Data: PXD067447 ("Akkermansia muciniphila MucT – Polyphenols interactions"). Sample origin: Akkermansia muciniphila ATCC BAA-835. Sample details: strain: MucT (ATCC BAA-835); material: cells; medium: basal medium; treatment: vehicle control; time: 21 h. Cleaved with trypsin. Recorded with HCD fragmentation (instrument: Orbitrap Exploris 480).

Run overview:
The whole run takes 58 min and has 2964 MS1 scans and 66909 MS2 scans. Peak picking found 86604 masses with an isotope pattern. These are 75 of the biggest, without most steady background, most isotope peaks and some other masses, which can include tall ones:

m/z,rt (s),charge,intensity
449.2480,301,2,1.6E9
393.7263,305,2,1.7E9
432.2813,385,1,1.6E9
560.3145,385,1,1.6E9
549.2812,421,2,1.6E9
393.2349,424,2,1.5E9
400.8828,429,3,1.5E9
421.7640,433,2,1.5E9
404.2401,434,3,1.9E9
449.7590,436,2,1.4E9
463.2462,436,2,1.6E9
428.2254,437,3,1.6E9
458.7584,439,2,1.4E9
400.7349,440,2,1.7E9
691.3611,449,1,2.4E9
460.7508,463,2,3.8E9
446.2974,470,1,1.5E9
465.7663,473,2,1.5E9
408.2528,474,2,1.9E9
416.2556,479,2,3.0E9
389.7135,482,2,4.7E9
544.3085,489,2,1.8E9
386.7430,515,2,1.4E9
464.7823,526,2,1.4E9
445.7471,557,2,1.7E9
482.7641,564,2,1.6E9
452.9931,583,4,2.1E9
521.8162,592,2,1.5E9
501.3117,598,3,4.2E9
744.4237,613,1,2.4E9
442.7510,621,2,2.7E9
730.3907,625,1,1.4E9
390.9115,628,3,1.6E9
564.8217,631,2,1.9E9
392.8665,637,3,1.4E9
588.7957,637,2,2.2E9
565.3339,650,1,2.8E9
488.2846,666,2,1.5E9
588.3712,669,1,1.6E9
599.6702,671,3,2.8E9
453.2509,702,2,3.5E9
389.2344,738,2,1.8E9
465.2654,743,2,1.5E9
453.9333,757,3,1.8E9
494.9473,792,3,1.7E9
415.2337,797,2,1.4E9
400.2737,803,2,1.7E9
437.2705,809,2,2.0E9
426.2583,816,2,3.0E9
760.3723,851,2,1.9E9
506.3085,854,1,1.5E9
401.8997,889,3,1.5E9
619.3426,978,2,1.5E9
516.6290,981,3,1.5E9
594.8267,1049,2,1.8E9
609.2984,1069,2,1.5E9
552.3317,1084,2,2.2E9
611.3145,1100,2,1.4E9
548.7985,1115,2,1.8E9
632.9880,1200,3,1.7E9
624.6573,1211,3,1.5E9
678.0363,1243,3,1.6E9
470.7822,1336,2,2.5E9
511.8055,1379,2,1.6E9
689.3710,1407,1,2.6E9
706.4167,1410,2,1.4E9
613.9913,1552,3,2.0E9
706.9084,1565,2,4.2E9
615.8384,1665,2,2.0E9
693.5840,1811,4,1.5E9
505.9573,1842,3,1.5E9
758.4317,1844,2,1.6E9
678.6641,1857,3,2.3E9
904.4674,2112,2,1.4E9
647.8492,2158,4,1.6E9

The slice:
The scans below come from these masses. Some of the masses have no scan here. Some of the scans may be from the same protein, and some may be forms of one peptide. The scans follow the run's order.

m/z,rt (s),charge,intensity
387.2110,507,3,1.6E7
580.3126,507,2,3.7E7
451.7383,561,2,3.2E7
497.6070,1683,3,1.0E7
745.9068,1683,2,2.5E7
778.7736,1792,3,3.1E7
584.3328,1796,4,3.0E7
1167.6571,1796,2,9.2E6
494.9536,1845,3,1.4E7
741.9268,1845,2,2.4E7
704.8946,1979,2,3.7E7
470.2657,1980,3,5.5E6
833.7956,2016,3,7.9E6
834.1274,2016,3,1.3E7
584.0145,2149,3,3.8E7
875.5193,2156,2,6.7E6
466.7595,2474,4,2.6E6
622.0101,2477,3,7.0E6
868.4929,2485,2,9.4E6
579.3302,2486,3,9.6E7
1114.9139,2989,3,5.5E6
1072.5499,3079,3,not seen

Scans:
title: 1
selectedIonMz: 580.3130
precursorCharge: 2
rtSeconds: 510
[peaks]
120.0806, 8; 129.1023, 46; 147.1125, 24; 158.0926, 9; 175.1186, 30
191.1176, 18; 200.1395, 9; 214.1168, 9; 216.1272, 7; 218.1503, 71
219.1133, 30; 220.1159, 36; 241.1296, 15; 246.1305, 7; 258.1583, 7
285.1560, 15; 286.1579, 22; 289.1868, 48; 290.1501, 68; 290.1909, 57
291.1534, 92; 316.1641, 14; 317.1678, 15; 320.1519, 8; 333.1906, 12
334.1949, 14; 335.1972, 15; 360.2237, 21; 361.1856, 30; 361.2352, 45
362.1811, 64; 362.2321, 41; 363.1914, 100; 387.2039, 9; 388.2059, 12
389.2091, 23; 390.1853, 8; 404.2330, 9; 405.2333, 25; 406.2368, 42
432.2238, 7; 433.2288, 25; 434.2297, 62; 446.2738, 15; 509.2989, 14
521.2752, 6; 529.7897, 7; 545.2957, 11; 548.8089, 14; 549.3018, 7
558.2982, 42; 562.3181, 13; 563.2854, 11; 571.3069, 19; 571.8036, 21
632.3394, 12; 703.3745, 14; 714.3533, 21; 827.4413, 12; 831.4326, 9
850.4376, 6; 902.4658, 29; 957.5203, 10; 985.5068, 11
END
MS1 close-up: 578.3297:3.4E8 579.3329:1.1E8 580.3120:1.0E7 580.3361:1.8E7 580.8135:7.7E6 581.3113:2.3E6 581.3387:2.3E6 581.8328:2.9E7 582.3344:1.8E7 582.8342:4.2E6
Fragment assignments: [(158.0926, "y1-NH3"), (175.1186, "y1"), (241.1296, "b2-NH3"), (258.1583, "b2"), (316.1641, "y3-NH3"), (333.1906, "y3"), (446.2738, "y4"), (521.2752, "y10-NH3(2+)"), (529.7897, "y10(2+)"), (558.2982, "y5-NH3"), (571.3069, "p-H2O(2+)"), (571.8036, "p-NH3(2+)"), (632.3394, "y6"), (703.3745, "y7"), (714.3533, "b7"), (827.4413, "b8"), (831.4326, "y8"), (902.4658, "y9"), (985.5068, "b10")]
Potential peptides: {"TRAQAGELSAR": "firm, 99%"}
Source protein: uroporphyrinogen-III C-methyltransferase (Amuc_0896, B2UQJ4)

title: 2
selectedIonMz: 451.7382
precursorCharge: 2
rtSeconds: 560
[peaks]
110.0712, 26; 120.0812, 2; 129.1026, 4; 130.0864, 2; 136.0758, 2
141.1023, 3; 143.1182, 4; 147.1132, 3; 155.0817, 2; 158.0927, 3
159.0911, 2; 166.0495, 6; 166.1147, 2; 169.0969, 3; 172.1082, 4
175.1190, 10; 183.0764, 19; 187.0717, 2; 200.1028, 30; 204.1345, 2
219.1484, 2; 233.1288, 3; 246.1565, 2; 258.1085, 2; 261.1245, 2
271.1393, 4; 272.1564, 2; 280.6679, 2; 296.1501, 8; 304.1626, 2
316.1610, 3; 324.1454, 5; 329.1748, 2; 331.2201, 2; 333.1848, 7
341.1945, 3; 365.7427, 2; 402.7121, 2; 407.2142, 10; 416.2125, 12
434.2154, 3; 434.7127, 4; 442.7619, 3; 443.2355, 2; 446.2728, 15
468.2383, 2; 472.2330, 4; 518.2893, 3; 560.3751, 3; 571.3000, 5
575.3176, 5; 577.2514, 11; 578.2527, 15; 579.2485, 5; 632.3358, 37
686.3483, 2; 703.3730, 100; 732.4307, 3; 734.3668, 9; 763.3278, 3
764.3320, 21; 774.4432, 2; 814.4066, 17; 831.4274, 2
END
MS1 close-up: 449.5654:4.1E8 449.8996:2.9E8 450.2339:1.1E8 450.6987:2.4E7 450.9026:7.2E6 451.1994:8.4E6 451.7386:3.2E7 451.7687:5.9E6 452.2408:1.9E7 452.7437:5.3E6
Compared with scan 1, this peptide measures about 257.15 Da lighter. Shared peaks include scan 1's y1, y3, y4, y6, y7 and y8.
Fragment assignments: [(158.0927, "y1-NH3"), (172.1082, "a2"), (175.1190, "y1"), (183.0764, "b2-NH3"), (187.0717, "internal GE"), (200.1028, "b2"), (246.1565, "y2"), (258.1085, "internal AGE"), (271.1393, "b3"), (316.1610, "y3-NH3"), (333.1848, "y3"), (407.2142, "y8-H2O(2+)"), (446.2728, "y4"), (575.3176, "y5"), (632.3358, "y6"), (686.3483, "y7-NH3"), (703.3730, "y7"), (814.4066, "y8-NH3"), (831.4274, "y8")]
Potential peptides: {"AQAGELSAR": "firm, 99%"}
Source protein: uroporphyrinogen-III C-methyltransferase (Amuc_0896, B2UQJ4)
Probable co-eluting peptide: APYVMHGK (2+, m/z 451.73): y1 147.1132, b2 169.0969, y2 204.1345, y3 341.1945, y4 472.2330, y5 571.3000, y6 734.3668

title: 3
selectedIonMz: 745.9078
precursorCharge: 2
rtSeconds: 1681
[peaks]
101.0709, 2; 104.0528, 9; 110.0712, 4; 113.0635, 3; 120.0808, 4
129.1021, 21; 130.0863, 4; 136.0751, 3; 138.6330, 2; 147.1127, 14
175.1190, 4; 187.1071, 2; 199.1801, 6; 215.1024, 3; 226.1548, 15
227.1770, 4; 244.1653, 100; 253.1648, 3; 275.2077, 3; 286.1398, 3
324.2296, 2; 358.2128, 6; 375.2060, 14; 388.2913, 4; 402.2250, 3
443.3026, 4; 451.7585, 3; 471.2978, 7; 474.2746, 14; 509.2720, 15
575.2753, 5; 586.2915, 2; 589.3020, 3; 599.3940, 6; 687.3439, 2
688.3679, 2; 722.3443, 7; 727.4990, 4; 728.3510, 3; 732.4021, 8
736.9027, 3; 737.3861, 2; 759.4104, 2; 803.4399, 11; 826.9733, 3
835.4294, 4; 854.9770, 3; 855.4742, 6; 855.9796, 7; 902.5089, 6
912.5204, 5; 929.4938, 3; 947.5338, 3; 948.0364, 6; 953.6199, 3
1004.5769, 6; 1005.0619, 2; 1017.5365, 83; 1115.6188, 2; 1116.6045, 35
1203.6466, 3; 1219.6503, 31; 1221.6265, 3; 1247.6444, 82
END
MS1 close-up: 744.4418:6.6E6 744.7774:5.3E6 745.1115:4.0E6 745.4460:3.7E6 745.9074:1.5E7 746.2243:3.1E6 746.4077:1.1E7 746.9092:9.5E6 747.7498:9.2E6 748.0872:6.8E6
Fragment assignments: [(104.0528, "M immonium"), (129.1021, "y1-H2O"), (130.0863, "y1-NH3"), (136.0751, "Y immonium"), (147.1127, "y1"), (187.1071, "internal VD-CO"), (215.1024, "internal VD"), (226.1548, "y2-H2O"), (244.1653, "y2"), (253.1648, "b2-NH3"), (286.1398, "internal AVD"), (375.2060, "y3"), (402.2250, "b7(2+)"), (451.7585, "b8(2+)"), (474.2746, "y4"), (509.2720, "b9(2+)"), (589.3020, "y5"), (688.3679, "y6"), (732.4021, "b6"), (736.9027, "p-H2O(2+)"), (737.3861, "p-NH3(2+)"), (759.4104, "y7"), (803.4399, "b7"), (902.5089, "b8"), (1017.5365, "b9"), (1116.6045, "b10"), (1219.6503, "a11"), (1221.6265, "y11"), (1247.6444, "b11")]
Potential peptides: {"LREYGLAVDVMPK": "firm, 99%"}
Source protein: uroporphyrinogen-III C-methyltransferase (Amuc_0896, B2UQJ4)

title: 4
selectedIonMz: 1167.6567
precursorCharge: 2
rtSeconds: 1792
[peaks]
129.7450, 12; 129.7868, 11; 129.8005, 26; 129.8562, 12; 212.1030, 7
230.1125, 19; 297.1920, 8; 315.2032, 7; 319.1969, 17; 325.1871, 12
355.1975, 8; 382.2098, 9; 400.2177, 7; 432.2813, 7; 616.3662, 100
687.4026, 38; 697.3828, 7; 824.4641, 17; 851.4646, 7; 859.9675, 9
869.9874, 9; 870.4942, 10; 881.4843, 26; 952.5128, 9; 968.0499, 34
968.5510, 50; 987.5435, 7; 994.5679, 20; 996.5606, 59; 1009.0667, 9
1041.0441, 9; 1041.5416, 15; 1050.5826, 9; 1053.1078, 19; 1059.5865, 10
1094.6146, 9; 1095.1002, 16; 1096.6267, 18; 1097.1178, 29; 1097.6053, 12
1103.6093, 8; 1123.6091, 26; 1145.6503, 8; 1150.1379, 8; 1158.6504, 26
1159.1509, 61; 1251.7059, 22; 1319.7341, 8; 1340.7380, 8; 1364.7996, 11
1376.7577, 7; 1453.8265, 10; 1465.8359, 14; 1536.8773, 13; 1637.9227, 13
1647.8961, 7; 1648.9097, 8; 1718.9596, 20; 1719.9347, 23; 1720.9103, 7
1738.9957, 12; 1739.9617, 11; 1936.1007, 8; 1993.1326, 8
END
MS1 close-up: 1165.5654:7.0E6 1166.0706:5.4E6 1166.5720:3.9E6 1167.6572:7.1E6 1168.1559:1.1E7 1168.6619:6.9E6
Fragment assignments: [(212.1030, "b3-H2O"), (230.1125, "b3"), (319.1969, "y3"), (325.1871, "b4-H2O"), (355.1975, "internal SIGP"), (382.2098, "b5-H2O"), (400.2177, "b5"), (432.2813, "y4"), (616.3662, "y6"), (687.4026, "y7"), (697.3828, "b8"), (824.4641, "y8"), (851.4646, "b10-H2O"), (859.9675, "b18(2+)"), (869.9874, "y17(2+)"), (870.4942, "y17(2+) iso1"), (881.4843, "y9"), (952.5128, "b11-H2O"), (968.0499, "y19(2+)"), (968.5510, "y19(2+) iso1"), (987.5435, "y20-H2O(2+)"), (994.5679, "y10"), (996.5606, "y20(2+)"), (1050.5826, "b22-NH3(2+)"), (1053.1078, "y21(2+)"), (1094.6146, "b23(2+)"), (1096.6267, "y22(2+)"), (1123.6091, "y11"), (1158.6504, "p-H2O(2+)"), (1159.1509, "p-NH3(2+)"), (1251.7059, "y12"), (1340.7380, "b14"), (1364.7996, "y13"), (1453.8265, "b15"), (1465.8359, "y14"), (1536.8773, "y15"), (1637.9227, "y16"), (1647.8961, "b17"), (1648.9097, "b17 iso1"), (1718.9596, "b18")]
Potential peptides: {"AASIGPVTTATLKELGHAPSITAK": "firm, 99%"}
Source protein: uroporphyrinogen-III C-methyltransferase (Amuc_0896, B2UQJ4)

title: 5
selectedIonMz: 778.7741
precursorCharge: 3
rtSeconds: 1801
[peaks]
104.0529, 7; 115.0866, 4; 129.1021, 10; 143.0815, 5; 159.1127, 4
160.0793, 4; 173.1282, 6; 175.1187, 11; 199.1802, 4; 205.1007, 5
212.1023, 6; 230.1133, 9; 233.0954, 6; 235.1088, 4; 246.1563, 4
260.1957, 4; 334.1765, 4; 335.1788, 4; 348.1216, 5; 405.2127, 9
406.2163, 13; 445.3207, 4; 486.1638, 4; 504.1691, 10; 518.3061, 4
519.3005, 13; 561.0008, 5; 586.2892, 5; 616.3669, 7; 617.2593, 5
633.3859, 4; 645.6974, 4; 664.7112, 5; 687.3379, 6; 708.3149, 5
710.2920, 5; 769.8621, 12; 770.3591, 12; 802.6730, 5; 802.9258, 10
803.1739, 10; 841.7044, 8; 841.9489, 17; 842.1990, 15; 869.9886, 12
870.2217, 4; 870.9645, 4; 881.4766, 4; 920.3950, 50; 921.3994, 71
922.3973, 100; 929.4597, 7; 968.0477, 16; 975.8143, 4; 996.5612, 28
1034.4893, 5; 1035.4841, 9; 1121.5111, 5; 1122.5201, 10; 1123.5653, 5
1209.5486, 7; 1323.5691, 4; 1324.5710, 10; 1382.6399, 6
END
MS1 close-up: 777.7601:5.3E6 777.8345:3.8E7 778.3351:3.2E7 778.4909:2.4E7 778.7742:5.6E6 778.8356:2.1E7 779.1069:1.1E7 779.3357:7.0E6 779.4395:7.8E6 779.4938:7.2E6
Same neutral mass as scan 4, in a different charge state and at about the same time. Shared peaks include scan 4's b3, y6, y9, y17(2+), y19(2+) and y20(2+).
Fragment assignments: [(115.0866, "a2"), (129.1021, "y1-H2O"), (143.0815, "b2"), (212.1023, "b3-H2O"), (230.1133, "b3"), (616.3669, "y6"), (869.9886, "y17(2+)"), (881.4766, "y9"), (968.0477, "y19(2+)"), (996.5612, "y20(2+)")]
Potential peptides: {"AASIGPVTTATLKELGHAPSITAK": "good, 90%"}
Source protein: uroporphyrinogen-III C-methyltransferase (Amuc_0896, B2UQJ4)

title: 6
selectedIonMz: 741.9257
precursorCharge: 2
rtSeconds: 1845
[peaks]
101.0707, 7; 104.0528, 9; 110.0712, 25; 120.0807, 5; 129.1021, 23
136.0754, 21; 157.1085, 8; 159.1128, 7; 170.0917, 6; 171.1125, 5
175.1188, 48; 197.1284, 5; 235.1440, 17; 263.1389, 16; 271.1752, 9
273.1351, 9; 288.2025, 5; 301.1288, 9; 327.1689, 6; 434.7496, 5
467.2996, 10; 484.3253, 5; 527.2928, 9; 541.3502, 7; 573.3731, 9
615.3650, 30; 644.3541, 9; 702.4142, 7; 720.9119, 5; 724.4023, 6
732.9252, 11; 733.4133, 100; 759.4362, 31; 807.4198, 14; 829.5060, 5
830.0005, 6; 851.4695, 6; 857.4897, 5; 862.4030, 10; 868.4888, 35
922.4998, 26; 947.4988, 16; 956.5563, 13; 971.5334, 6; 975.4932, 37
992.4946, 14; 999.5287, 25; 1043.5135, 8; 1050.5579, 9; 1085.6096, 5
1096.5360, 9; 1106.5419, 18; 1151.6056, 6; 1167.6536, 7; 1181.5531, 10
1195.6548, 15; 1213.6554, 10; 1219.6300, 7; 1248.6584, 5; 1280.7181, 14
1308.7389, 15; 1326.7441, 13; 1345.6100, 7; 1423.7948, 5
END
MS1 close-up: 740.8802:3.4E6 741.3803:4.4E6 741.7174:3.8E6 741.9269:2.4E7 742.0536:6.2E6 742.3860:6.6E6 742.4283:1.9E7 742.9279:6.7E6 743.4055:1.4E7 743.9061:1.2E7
Fragment assignments: [(104.0528, "M immonium"), (157.1085, "y1-H2O"), (171.1125, "internal LG"), (175.1188, "y1"), (197.1284, "internal PV"), (271.1752, "y2-NH3"), (288.2025, "y2"), (434.7496, "b8(2+)"), (467.2996, "y4-NH3"), (484.3253, "y4"), (527.2928, "b5"), (615.3650, "y5"), (732.9252, "p-H2O(2+)"), (733.4133, "p-NH3(2+)"), (851.4695, "b8-NH3"), (857.4897, "y7"), (868.4888, "b8"), (956.5563, "y8"), (971.5334, "a9"), (999.5287, "b9"), (1085.6096, "y9"), (1167.6536, "a11"), (1195.6548, "b11"), (1213.6554, "y11"), (1308.7389, "b12"), (1326.7441, "y12")]
Potential peptides: {"RLGAEVLEMPVIR": "firm, 99%"}
Source protein: uroporphyrinogen-III C-methyltransferase (Amuc_0896, B2UQJ4)

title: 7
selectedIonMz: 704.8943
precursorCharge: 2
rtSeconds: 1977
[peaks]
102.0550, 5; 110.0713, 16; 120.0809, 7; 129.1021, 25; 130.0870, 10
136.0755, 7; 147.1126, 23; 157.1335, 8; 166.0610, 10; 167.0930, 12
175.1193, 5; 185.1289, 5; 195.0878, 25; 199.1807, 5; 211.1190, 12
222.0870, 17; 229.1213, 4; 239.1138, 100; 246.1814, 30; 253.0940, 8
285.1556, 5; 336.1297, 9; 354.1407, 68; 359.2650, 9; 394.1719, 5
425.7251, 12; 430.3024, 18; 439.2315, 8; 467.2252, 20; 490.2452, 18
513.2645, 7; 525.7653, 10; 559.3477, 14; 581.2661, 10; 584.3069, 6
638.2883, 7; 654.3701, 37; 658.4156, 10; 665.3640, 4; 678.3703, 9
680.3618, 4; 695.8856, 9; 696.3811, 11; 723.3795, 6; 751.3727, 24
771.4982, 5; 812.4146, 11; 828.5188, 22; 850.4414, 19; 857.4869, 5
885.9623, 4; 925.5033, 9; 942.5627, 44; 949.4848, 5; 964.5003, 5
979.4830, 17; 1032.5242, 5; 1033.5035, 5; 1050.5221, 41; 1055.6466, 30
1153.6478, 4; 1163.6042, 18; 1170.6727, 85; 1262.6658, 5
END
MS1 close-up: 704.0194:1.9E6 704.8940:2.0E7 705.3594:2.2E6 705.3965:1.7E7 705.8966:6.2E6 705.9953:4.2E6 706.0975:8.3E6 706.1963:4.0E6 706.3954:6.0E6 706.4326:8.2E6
Fragment assignments: [(102.0550, "E immonium"), (110.0713, "H immonium"), (129.1021, "y1-H2O"), (130.0870, "y1-NH3"), (147.1126, "y1"), (157.1335, "internal AI-CO"), (185.1289, "internal AI"), (211.1190, "a2"), (239.1138, "b2"), (246.1814, "y2"), (253.0940, "internal HD"), (285.1556, "internal ING"), (336.1297, "b3-H2O"), (354.1407, "b3"), (359.2650, "y3"), (425.7251, "b8(2+)"), (430.3024, "y4"), (439.2315, "a4"), (467.2252, "b4"), (490.2452, "b9(2+)"), (525.7653, "b10(2+)"), (559.3477, "y5"), (581.2661, "b5"), (638.2883, "b6"), (654.3701, "y12(2+)"), (658.4156, "y6"), (695.8856, "p-H2O(2+)"), (696.3811, "p-NH3(2+)"), (723.3795, "a7"), (751.3727, "b7"), (771.4982, "y7"), (828.5188, "y8"), (850.4414, "b8"), (942.5627, "y9"), (979.4830, "b9"), (1033.5035, "b10-NH3"), (1050.5221, "b10"), (1055.6466, "y10"), (1153.6478, "y11-NH3"), (1163.6042, "b11"), (1170.6727, "y11"), (1262.6658, "b12")]
Potential peptides: {"THDINGLVEAIVK": "firm, 99%"}
Source protein: uroporphyrinogen-III C-methyltransferase (Amuc_0896, B2UQJ4)

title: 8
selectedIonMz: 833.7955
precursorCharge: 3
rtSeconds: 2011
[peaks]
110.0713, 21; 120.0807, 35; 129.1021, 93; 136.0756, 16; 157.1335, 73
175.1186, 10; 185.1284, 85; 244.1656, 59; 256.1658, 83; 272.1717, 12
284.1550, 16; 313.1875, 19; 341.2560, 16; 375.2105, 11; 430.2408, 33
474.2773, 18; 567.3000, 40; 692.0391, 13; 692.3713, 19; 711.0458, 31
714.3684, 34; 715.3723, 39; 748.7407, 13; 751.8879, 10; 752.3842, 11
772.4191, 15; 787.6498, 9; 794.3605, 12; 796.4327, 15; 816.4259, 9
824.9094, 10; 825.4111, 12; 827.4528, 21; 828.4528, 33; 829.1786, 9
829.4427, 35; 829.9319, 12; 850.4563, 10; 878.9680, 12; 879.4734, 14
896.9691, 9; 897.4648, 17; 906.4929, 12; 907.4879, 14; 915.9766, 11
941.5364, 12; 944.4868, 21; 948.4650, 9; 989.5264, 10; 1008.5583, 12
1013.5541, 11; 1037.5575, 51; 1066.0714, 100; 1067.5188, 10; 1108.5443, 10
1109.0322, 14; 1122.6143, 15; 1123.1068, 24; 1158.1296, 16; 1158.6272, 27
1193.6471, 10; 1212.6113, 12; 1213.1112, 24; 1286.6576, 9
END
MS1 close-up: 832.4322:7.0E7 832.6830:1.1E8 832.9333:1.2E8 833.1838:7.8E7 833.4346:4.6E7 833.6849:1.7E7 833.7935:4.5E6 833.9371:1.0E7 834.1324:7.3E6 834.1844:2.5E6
Relative to scan 3, this peptide measures about 1008.56 Da heavier. The peaks in common include scan 3's y2, y3 and y4. Shifted by that mass, divided by the ion's charge: scan 3's b7(2+) to 906.4929 (b18(2+) here), b9(2+) to 1013.5541 (b20(2+) here).
Fragment assignments: [(129.1021, "y1-H2O"), (136.0756, "Y immonium"), (157.1335, "a2"), (185.1284, "b2"), (244.1656, "y2"), (256.1658, "b3"), (313.1875, "internal AAIG"), (375.2105, "y3"), (474.2773, "y4"), (748.7407, "y21(3+)"), (772.4191, "y22(3+)"), (906.4929, "b18(2+)"), (1013.5541, "b20(2+)"), (1037.5575, "y19(2+)"), (1066.0714, "y20(2+)"), (1122.6143, "y21(2+)"), (1123.1068, "y21(2+) iso1"), (1158.1296, "y22(2+)"), (1158.6272, "y22(2+) iso1"), (1193.6471, "y23(2+)")]
Potential peptides: {"IAAIGPGTEAKLREYGLAVDVMPK": "good, 90%"}
Source protein: uroporphyrinogen-III C-methyltransferase (Amuc_0896, B2UQJ4)

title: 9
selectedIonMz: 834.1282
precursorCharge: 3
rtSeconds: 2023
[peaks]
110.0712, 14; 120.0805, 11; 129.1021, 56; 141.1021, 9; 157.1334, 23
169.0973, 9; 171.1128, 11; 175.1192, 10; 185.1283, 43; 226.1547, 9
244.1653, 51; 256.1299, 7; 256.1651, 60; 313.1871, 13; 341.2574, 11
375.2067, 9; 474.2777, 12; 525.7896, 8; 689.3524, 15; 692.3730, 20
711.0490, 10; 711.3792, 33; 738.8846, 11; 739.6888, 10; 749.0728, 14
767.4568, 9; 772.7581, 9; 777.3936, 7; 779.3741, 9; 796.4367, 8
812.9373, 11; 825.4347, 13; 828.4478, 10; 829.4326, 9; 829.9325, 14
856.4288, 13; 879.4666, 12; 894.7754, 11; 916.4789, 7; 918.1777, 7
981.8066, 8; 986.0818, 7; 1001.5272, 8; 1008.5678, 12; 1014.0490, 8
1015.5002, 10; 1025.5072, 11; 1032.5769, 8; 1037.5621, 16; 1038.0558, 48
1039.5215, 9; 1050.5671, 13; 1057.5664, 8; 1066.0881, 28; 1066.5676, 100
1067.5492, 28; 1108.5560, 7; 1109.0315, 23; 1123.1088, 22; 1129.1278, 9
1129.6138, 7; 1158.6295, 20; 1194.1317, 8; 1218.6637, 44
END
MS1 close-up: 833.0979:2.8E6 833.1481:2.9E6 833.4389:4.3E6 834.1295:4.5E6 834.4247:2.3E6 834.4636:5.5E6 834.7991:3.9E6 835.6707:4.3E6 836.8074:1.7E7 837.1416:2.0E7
Fragment assignments: no assignments
Potential peptides: no confident match

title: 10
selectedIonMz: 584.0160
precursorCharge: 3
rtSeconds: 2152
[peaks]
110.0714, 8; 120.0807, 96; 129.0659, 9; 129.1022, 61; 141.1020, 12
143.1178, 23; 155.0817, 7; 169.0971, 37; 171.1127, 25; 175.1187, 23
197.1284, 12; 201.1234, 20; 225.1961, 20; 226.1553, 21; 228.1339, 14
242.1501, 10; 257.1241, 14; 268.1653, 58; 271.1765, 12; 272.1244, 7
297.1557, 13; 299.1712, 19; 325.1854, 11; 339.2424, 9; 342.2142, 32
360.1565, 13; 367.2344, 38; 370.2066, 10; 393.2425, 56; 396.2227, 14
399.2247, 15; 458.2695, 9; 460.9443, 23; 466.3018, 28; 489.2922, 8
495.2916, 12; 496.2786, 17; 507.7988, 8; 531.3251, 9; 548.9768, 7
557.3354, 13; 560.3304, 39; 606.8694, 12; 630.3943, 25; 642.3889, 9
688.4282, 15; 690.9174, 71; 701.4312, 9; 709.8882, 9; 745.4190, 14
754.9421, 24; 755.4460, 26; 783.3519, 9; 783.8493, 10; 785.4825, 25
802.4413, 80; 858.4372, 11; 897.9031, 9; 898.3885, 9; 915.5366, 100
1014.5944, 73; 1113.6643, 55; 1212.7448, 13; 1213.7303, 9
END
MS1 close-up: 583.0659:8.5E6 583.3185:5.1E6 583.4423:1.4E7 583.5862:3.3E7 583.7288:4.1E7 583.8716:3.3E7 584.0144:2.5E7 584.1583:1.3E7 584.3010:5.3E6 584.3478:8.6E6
Fragment assignments: [(129.0659, "b2"), (175.1187, "y1"), (228.1339, "internal GLG"), (242.1501, "b3"), (268.1653, "internal PAV"), (271.1765, "a4"), (272.1244, "internal GDV"), (297.1557, "internal GAPA"), (299.1712, "b4"), (342.2142, "a5"), (367.2344, "internal PAVV"), (370.2066, "b5"), (458.2695, "y8(2+)"), (466.3018, "internal PAVVV"), (507.7988, "y9(2+)"), (531.3251, "y4"), (557.3354, "y10(2+)"), (560.3304, "y17(3+)"), (606.8694, "y11(2+)"), (630.3943, "y5"), (642.3889, "y12(2+)"), (690.9174, "y13(2+)"), (745.4190, "y6"), (754.9421, "y15(2+)"), (755.4460, "y15(2+) iso1"), (802.4413, "y7"), (1014.5944, "y9"), (1113.6643, "y10")]
Potential peptides: {"AGLGAPAVVVIGDVVKER": "firm, 99%"}
Source protein: uroporphyrinogen-III C-methyltransferase (Amuc_0896, B2UQJ4)

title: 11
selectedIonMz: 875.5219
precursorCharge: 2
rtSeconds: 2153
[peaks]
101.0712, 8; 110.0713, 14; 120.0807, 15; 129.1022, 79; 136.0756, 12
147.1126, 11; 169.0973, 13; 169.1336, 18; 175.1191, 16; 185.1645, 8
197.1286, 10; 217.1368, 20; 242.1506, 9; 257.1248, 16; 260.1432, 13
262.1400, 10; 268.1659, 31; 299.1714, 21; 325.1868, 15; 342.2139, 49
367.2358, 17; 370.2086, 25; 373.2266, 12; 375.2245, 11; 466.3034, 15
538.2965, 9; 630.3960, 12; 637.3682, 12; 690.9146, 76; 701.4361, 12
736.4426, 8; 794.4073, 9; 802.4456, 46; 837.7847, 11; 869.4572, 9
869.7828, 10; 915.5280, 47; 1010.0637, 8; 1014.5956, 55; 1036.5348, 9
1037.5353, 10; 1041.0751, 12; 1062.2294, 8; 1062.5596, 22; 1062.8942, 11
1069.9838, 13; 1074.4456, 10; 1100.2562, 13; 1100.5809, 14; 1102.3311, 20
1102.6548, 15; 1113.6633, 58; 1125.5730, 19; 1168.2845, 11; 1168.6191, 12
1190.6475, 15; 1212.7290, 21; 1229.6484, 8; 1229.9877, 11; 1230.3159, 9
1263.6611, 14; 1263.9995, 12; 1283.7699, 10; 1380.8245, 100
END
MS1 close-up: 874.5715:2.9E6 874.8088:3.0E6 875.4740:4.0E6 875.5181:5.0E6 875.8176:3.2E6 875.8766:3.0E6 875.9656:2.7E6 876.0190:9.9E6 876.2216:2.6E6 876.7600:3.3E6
Same neutral mass as scan 10, in a different charge state and at about the same time. Shared peaks include that scan's b4, b5, y1, y5, y7, y9, y10 and y13(2+).
Fragment assignments: [(101.0712, "a2"), (169.0973, "internal AP"), (175.1191, "y1"), (242.1506, "b3"), (268.1659, "internal PAV"), (299.1714, "b4"), (342.2139, "a5"), (367.2358, "internal PAVV"), (370.2086, "b5"), (466.3034, "internal PAVVV"), (538.2965, "b7"), (630.3960, "y5"), (637.3682, "b8"), (690.9146, "y13(2+)"), (736.4426, "b9"), (802.4456, "y7"), (915.5280, "y8"), (1014.5956, "y9"), (1113.6633, "y10"), (1212.7290, "y11"), (1283.7699, "y12"), (1380.8245, "y13")]
Potential peptides: {"AGLGAPAVVVIGDVVKER": "good, 90%"}
Source protein: uroporphyrinogen-III C-methyltransferase (Amuc_0896, B2UQJ4)

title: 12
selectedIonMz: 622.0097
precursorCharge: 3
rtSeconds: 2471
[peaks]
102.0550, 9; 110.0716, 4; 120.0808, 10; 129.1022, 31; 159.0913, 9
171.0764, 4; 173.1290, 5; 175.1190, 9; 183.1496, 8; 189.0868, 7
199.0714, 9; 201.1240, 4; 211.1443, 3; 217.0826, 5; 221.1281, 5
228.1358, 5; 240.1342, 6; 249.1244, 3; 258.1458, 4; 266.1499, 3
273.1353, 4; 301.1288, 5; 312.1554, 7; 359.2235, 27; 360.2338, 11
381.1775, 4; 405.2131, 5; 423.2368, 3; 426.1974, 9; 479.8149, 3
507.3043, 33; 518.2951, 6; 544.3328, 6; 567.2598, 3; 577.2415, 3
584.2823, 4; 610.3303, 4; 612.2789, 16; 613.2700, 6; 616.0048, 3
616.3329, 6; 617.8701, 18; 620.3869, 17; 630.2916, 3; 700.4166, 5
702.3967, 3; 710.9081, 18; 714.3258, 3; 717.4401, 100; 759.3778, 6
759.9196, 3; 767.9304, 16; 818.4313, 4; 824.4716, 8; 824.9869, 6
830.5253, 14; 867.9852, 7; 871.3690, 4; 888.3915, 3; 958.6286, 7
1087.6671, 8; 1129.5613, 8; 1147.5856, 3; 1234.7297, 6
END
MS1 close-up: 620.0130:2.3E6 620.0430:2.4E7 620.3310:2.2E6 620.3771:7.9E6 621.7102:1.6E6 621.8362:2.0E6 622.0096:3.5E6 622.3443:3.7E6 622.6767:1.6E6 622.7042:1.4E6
Fragment assignments: [(102.0550, "a1"), (120.0808, "F immonium"), (159.0913, "W immonium"), (173.1290, "internal SL-CO"), (175.1190, "y1"), (183.1496, "internal LP-CO"), (189.0868, "a2"), (199.0714, "b2-H2O"), (201.1240, "internal SL"), (211.1443, "internal LP"), (217.0826, "b2"), (228.1358, "internal LN"), (240.1342, "internal EK-H2O"), (258.1458, "internal EK"), (273.1353, "internal NW-CO"), (301.1288, "internal NW"), (312.1554, "b3-H2O"), (359.2235, "y6(2+)"), (360.2338, "y3"), (405.2131, "internal FEK"), (426.1974, "b4-H2O"), (479.8149, "y8(2+)"), (507.3043, "y4"), (518.2951, "internal FEKL"), (544.3328, "y9(2+)"), (577.2415, "internal NWFE"), (612.2789, "b5-H2O"), (613.2700, "b5-NH3"), (616.0048, "p-H2O(3+)"), (616.3329, "p-NH3(3+)"), (617.8701, "y10(2+)"), (620.3869, "y5"), (630.2916, "b5"), (700.4166, "y6-NH3"), (702.3967, "y11-NH3(2+)"), (710.9081, "y11(2+)"), (717.4401, "y6"), (767.9304, "y12(2+)"), (824.4716, "y13(2+)"), (830.5253, "y7"), (867.9852, "y14(2+)"), (888.3915, "b7-H2O"), (958.6286, "y8"), (1087.6671, "y9"), (1129.5613, "b9-H2O"), (1147.5856, "b9"), (1234.7297, "y10")]
Potential peptides: {"ESLNWFEKLPLFGKR": "firm, 99%"}
Source protein: uroporphyrinogen-III C-methyltransferase (Amuc_0896, B2UQJ4)

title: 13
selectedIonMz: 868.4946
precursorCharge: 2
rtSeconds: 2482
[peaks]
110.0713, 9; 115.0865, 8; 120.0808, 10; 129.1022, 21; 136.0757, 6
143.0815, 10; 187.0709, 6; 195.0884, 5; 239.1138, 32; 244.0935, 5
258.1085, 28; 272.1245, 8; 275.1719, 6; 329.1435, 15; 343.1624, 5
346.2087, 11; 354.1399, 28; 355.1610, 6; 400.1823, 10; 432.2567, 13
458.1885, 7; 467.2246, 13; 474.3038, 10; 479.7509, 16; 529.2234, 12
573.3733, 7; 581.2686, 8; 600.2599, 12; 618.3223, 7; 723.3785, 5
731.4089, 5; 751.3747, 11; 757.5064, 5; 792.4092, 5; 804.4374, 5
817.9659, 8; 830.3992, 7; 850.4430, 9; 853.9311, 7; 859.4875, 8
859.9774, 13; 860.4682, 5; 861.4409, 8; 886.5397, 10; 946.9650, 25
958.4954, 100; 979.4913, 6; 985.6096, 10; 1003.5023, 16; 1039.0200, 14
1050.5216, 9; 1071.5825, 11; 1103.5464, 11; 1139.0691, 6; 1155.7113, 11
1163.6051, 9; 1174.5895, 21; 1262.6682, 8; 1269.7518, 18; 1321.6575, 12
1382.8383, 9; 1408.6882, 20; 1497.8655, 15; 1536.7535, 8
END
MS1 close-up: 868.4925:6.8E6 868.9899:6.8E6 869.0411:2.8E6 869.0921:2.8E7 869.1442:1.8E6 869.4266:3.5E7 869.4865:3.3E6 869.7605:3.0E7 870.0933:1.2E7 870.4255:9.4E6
Compared with scan 7, the neutral mass is about 327.20 Da heavier. Shared peaks include that scan's b4, b5, b7, b8, b9, b10, b11 and b12. Moved by the same mass: scan 7's y1 to 474.3038 (y5 here), y2 to 573.3733 (y6 here), y5 to 886.5397 (y9 here), y6 to 985.6096 (y10 here), y8 to 1155.7113 (y12 here).
Fragment assignments: [(110.0713, "H immonium"), (129.1022, "y1-H2O"), (239.1138, "b2"), (275.1719, "y3"), (343.1624, "internal DIN"), (346.2087, "y4"), (354.1399, "b3"), (467.2246, "b4"), (474.3038, "y5"), (573.3733, "y6"), (581.2686, "b5"), (723.3785, "a7"), (731.4089, "b14(2+)"), (751.3747, "b7"), (817.9659, "y16(2+)"), (850.4430, "b8"), (859.4875, "p-H2O(2+)"), (859.9774, "p-NH3(2+)"), (886.5397, "y9"), (979.4913, "b9"), (985.6096, "y10"), (1050.5216, "b10"), (1155.7113, "y12"), (1163.6051, "b11"), (1262.6682, "b12"), (1269.7518, "y13"), (1382.8383, "y14"), (1497.8655, "y15")]
Potential peptides: {"THDINGLVEAIVKAAGK": "good, 90%"}
Source protein: uroporphyrinogen-III C-methyltransferase (Amuc_0896, B2UQJ4)
Probable co-eluting peptide: AADAAEAIGEGLQSFCIPGSVADERK (3+, m/z 869.09): b2 143.0815, b3 258.1085, b4 329.1435, b5 400.1823, y3 432.2567, b6 529.2234, b7 600.2599, y5 618.3223, y8 861.4409, y9 958.4954, y10 1071.5825, y11 1174.5895, y12 1321.6575, y13 1408.6882, y14 1536.7535

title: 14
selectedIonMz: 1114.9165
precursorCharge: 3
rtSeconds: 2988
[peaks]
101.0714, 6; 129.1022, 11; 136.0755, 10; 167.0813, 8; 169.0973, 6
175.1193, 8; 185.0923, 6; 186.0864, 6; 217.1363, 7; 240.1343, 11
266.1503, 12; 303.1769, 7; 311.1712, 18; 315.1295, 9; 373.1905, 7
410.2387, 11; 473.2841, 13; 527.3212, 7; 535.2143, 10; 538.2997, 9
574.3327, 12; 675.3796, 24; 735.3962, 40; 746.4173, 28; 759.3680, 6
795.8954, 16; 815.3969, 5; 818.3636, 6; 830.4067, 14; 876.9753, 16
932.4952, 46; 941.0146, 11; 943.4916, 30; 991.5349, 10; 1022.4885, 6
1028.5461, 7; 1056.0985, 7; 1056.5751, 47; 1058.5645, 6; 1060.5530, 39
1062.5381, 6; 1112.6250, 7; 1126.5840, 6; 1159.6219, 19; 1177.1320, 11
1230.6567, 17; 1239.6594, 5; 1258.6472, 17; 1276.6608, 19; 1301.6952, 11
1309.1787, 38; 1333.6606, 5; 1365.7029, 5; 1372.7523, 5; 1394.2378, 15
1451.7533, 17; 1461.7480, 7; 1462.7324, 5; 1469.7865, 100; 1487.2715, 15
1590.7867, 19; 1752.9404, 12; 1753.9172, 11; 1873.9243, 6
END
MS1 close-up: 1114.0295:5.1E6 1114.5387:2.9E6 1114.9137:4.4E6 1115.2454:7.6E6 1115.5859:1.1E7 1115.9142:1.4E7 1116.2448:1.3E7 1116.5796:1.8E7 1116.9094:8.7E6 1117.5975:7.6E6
Fragment assignments: [(101.0714, "Q immonium"), (136.0755, "Y immonium"), (167.0813, "internal PS-H2O"), (169.0973, "internal PA"), (175.1193, "y1"), (185.0923, "internal PS"), (186.0864, "internal GQ"), (240.1343, "internal PAA"), (303.1769, "y2"), (311.1712, "internal PAAA"), (315.1295, "internal GQE"), (410.2387, "b4-H2O"), (473.2841, "y4"), (527.3212, "b5"), (538.2997, "internal PAAAVQ"), (574.3327, "y5"), (675.3796, "y6"), (735.3962, "y14(2+)"), (746.4173, "y7"), (759.3680, "b7"), (795.8954, "b15(2+)"), (830.4067, "b8"), (876.9753, "y17(2+)"), (932.4952, "y8"), (943.4916, "b9"), (1056.5751, "b10"), (1060.5530, "y9"), (1159.6219, "y10"), (1230.6567, "y11"), (1258.6472, "b12-H2O"), (1276.6608, "b12"), (1301.6952, "y12"), (1461.7480, "b14"), (1469.7865, "y14"), (1590.7867, "b15"), (1752.9404, "y17"), (1873.9243, "b18")]
Potential peptides: {"KLADVCEALIGYGQEPSVPAAAVQWATTGIQR": "firm, 99%"}
Source protein: uroporphyrinogen-III C-methyltransferase (Amuc_0896, B2UQJ4)

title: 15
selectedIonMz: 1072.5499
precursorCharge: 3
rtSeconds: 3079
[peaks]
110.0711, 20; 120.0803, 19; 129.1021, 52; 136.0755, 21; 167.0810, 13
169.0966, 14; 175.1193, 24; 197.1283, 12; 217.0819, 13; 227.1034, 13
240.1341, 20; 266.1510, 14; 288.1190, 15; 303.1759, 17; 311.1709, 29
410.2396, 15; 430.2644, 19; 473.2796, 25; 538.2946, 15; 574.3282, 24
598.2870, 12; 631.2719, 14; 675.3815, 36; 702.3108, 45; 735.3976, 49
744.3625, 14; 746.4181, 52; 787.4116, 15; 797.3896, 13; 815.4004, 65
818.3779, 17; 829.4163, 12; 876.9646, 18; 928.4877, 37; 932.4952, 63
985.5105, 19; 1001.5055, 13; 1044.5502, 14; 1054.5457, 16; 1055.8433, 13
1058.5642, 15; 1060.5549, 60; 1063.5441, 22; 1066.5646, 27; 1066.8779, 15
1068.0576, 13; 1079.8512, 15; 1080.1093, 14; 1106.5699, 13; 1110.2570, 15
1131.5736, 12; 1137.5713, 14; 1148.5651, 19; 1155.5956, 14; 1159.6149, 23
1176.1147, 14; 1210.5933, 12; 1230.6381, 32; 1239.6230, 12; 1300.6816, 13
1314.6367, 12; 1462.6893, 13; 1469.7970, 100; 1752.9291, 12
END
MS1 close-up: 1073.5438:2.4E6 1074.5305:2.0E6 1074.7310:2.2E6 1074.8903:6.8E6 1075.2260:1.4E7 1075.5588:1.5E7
Fragment assignments: [(136.0755, "Y immonium"), (169.0966, "internal PA"), (175.1193, "y1"), (197.1283, "internal VP"), (227.1034, "internal EP"), (240.1341, "internal PAA"), (303.1759, "y2"), (311.1709, "internal PAAA"), (410.2396, "internal PAAAV"), (473.2796, "y4"), (538.2946, "internal PAAAVQ"), (574.3282, "y5"), (631.2719, "b6"), (675.3815, "y6"), (702.3108, "b7"), (735.3976, "y14(2+)"), (746.4181, "y7"), (797.3896, "b8-H2O"), (815.4004, "b8"), (876.9646, "y17(2+)"), (928.4877, "b9"), (932.4952, "y8"), (985.5105, "b10"), (1060.5549, "y9"), (1106.5699, "y21-H2O(2+)"), (1148.5651, "b11"), (1159.6149, "y10"), (1230.6381, "y11"), (1462.6893, "b14"), (1469.7970, "y14"), (1752.9291, "y17")]
Potential peptides: {"LADVCEALIGYGQEPSVPAAAVQWATTGIQR via the M+1 peak": "firm, 99%"}
Source protein: uroporphyrinogen-III C-methyltransferase (Amuc_0896, B2UQJ4)

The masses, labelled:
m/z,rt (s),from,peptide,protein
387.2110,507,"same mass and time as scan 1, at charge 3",TRAQAGELSAR,uroporphyrinogen-III C-methyltransferase (B2UQJ4)
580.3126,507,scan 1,TRAQAGELSAR,uroporphyrinogen-III C-methyltransferase (B2UQJ4)
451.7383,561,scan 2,AQAGELSAR,uroporphyrinogen-III C-methyltransferase (B2UQJ4)
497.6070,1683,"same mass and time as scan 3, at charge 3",LREYGLAVDVMPK,uroporphyrinogen-III C-methyltransferase (B2UQJ4)
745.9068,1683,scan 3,LREYGLAVDVMPK,uroporphyrinogen-III C-methyltransferase (B2UQJ4)
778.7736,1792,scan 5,AASIGPVTTATLKELGHAPSITAK,uroporphyrinogen-III C-methyltransferase (B2UQJ4)
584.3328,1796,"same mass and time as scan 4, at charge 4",AASIGPVTTATLKELGHAPSITAK,uroporphyrinogen-III C-methyltransferase (B2UQJ4)
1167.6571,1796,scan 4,AASIGPVTTATLKELGHAPSITAK,uroporphyrinogen-III C-methyltransferase (B2UQJ4)
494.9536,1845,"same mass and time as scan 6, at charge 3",RLGAEVLEMPVIR,uroporphyrinogen-III C-methyltransferase (B2UQJ4)
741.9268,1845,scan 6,RLGAEVLEMPVIR,uroporphyrinogen-III C-methyltransferase (B2UQJ4)
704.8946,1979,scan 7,THDINGLVEAIVK,uroporphyrinogen-III C-methyltransferase (B2UQJ4)
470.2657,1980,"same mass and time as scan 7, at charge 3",THDINGLVEAIVK,uroporphyrinogen-III C-methyltransferase (B2UQJ4)
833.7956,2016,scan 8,IAAIGPGTEAKLREYGLAVDVMPK,uroporphyrinogen-III C-methyltransferase (B2UQJ4)
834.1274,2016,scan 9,unknown,-
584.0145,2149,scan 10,AGLGAPAVVVIGDVVKER,uroporphyrinogen-III C-methyltransferase (B2UQJ4)
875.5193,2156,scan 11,AGLGAPAVVVIGDVVKER,uroporphyrinogen-III C-methyltransferase (B2UQJ4)
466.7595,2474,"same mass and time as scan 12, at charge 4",ESLNWFEKLPLFGKR,uroporphyrinogen-III C-methyltransferase (B2UQJ4)
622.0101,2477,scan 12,ESLNWFEKLPLFGKR,uroporphyrinogen-III C-methyltransferase (B2UQJ4)
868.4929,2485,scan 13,THDINGLVEAIVKAAGK,uroporphyrinogen-III C-methyltransferase (B2UQJ4)
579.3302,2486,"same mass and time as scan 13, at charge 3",THDINGLVEAIVKAAGK,uroporphyrinogen-III C-methyltransferase (B2UQJ4)
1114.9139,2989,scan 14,KLADVCEALIGYGQEPSVPAAAVQWATTGIQR,uroporphyrinogen-III C-methyltransferase (B2UQJ4)
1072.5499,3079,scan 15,LADVCEALIGYGQEPSVPAAAVQWATTGIQR via the M+1 peak,uroporphyrinogen-III C-methyltransferase (B2UQJ4)

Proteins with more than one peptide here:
- Scans 1, 2, 3, 4, 5, 6, 7, 8, 10, 11, 12, 13, 14 and 15: 12 peptides of uroporphyrinogen-III C-methyltransferase (Amuc_0896, B2UQJ4). These scans cover residues 177-208, 224-256, 262-272, 275-287, 340-363 and 466-506 of its 506 residues.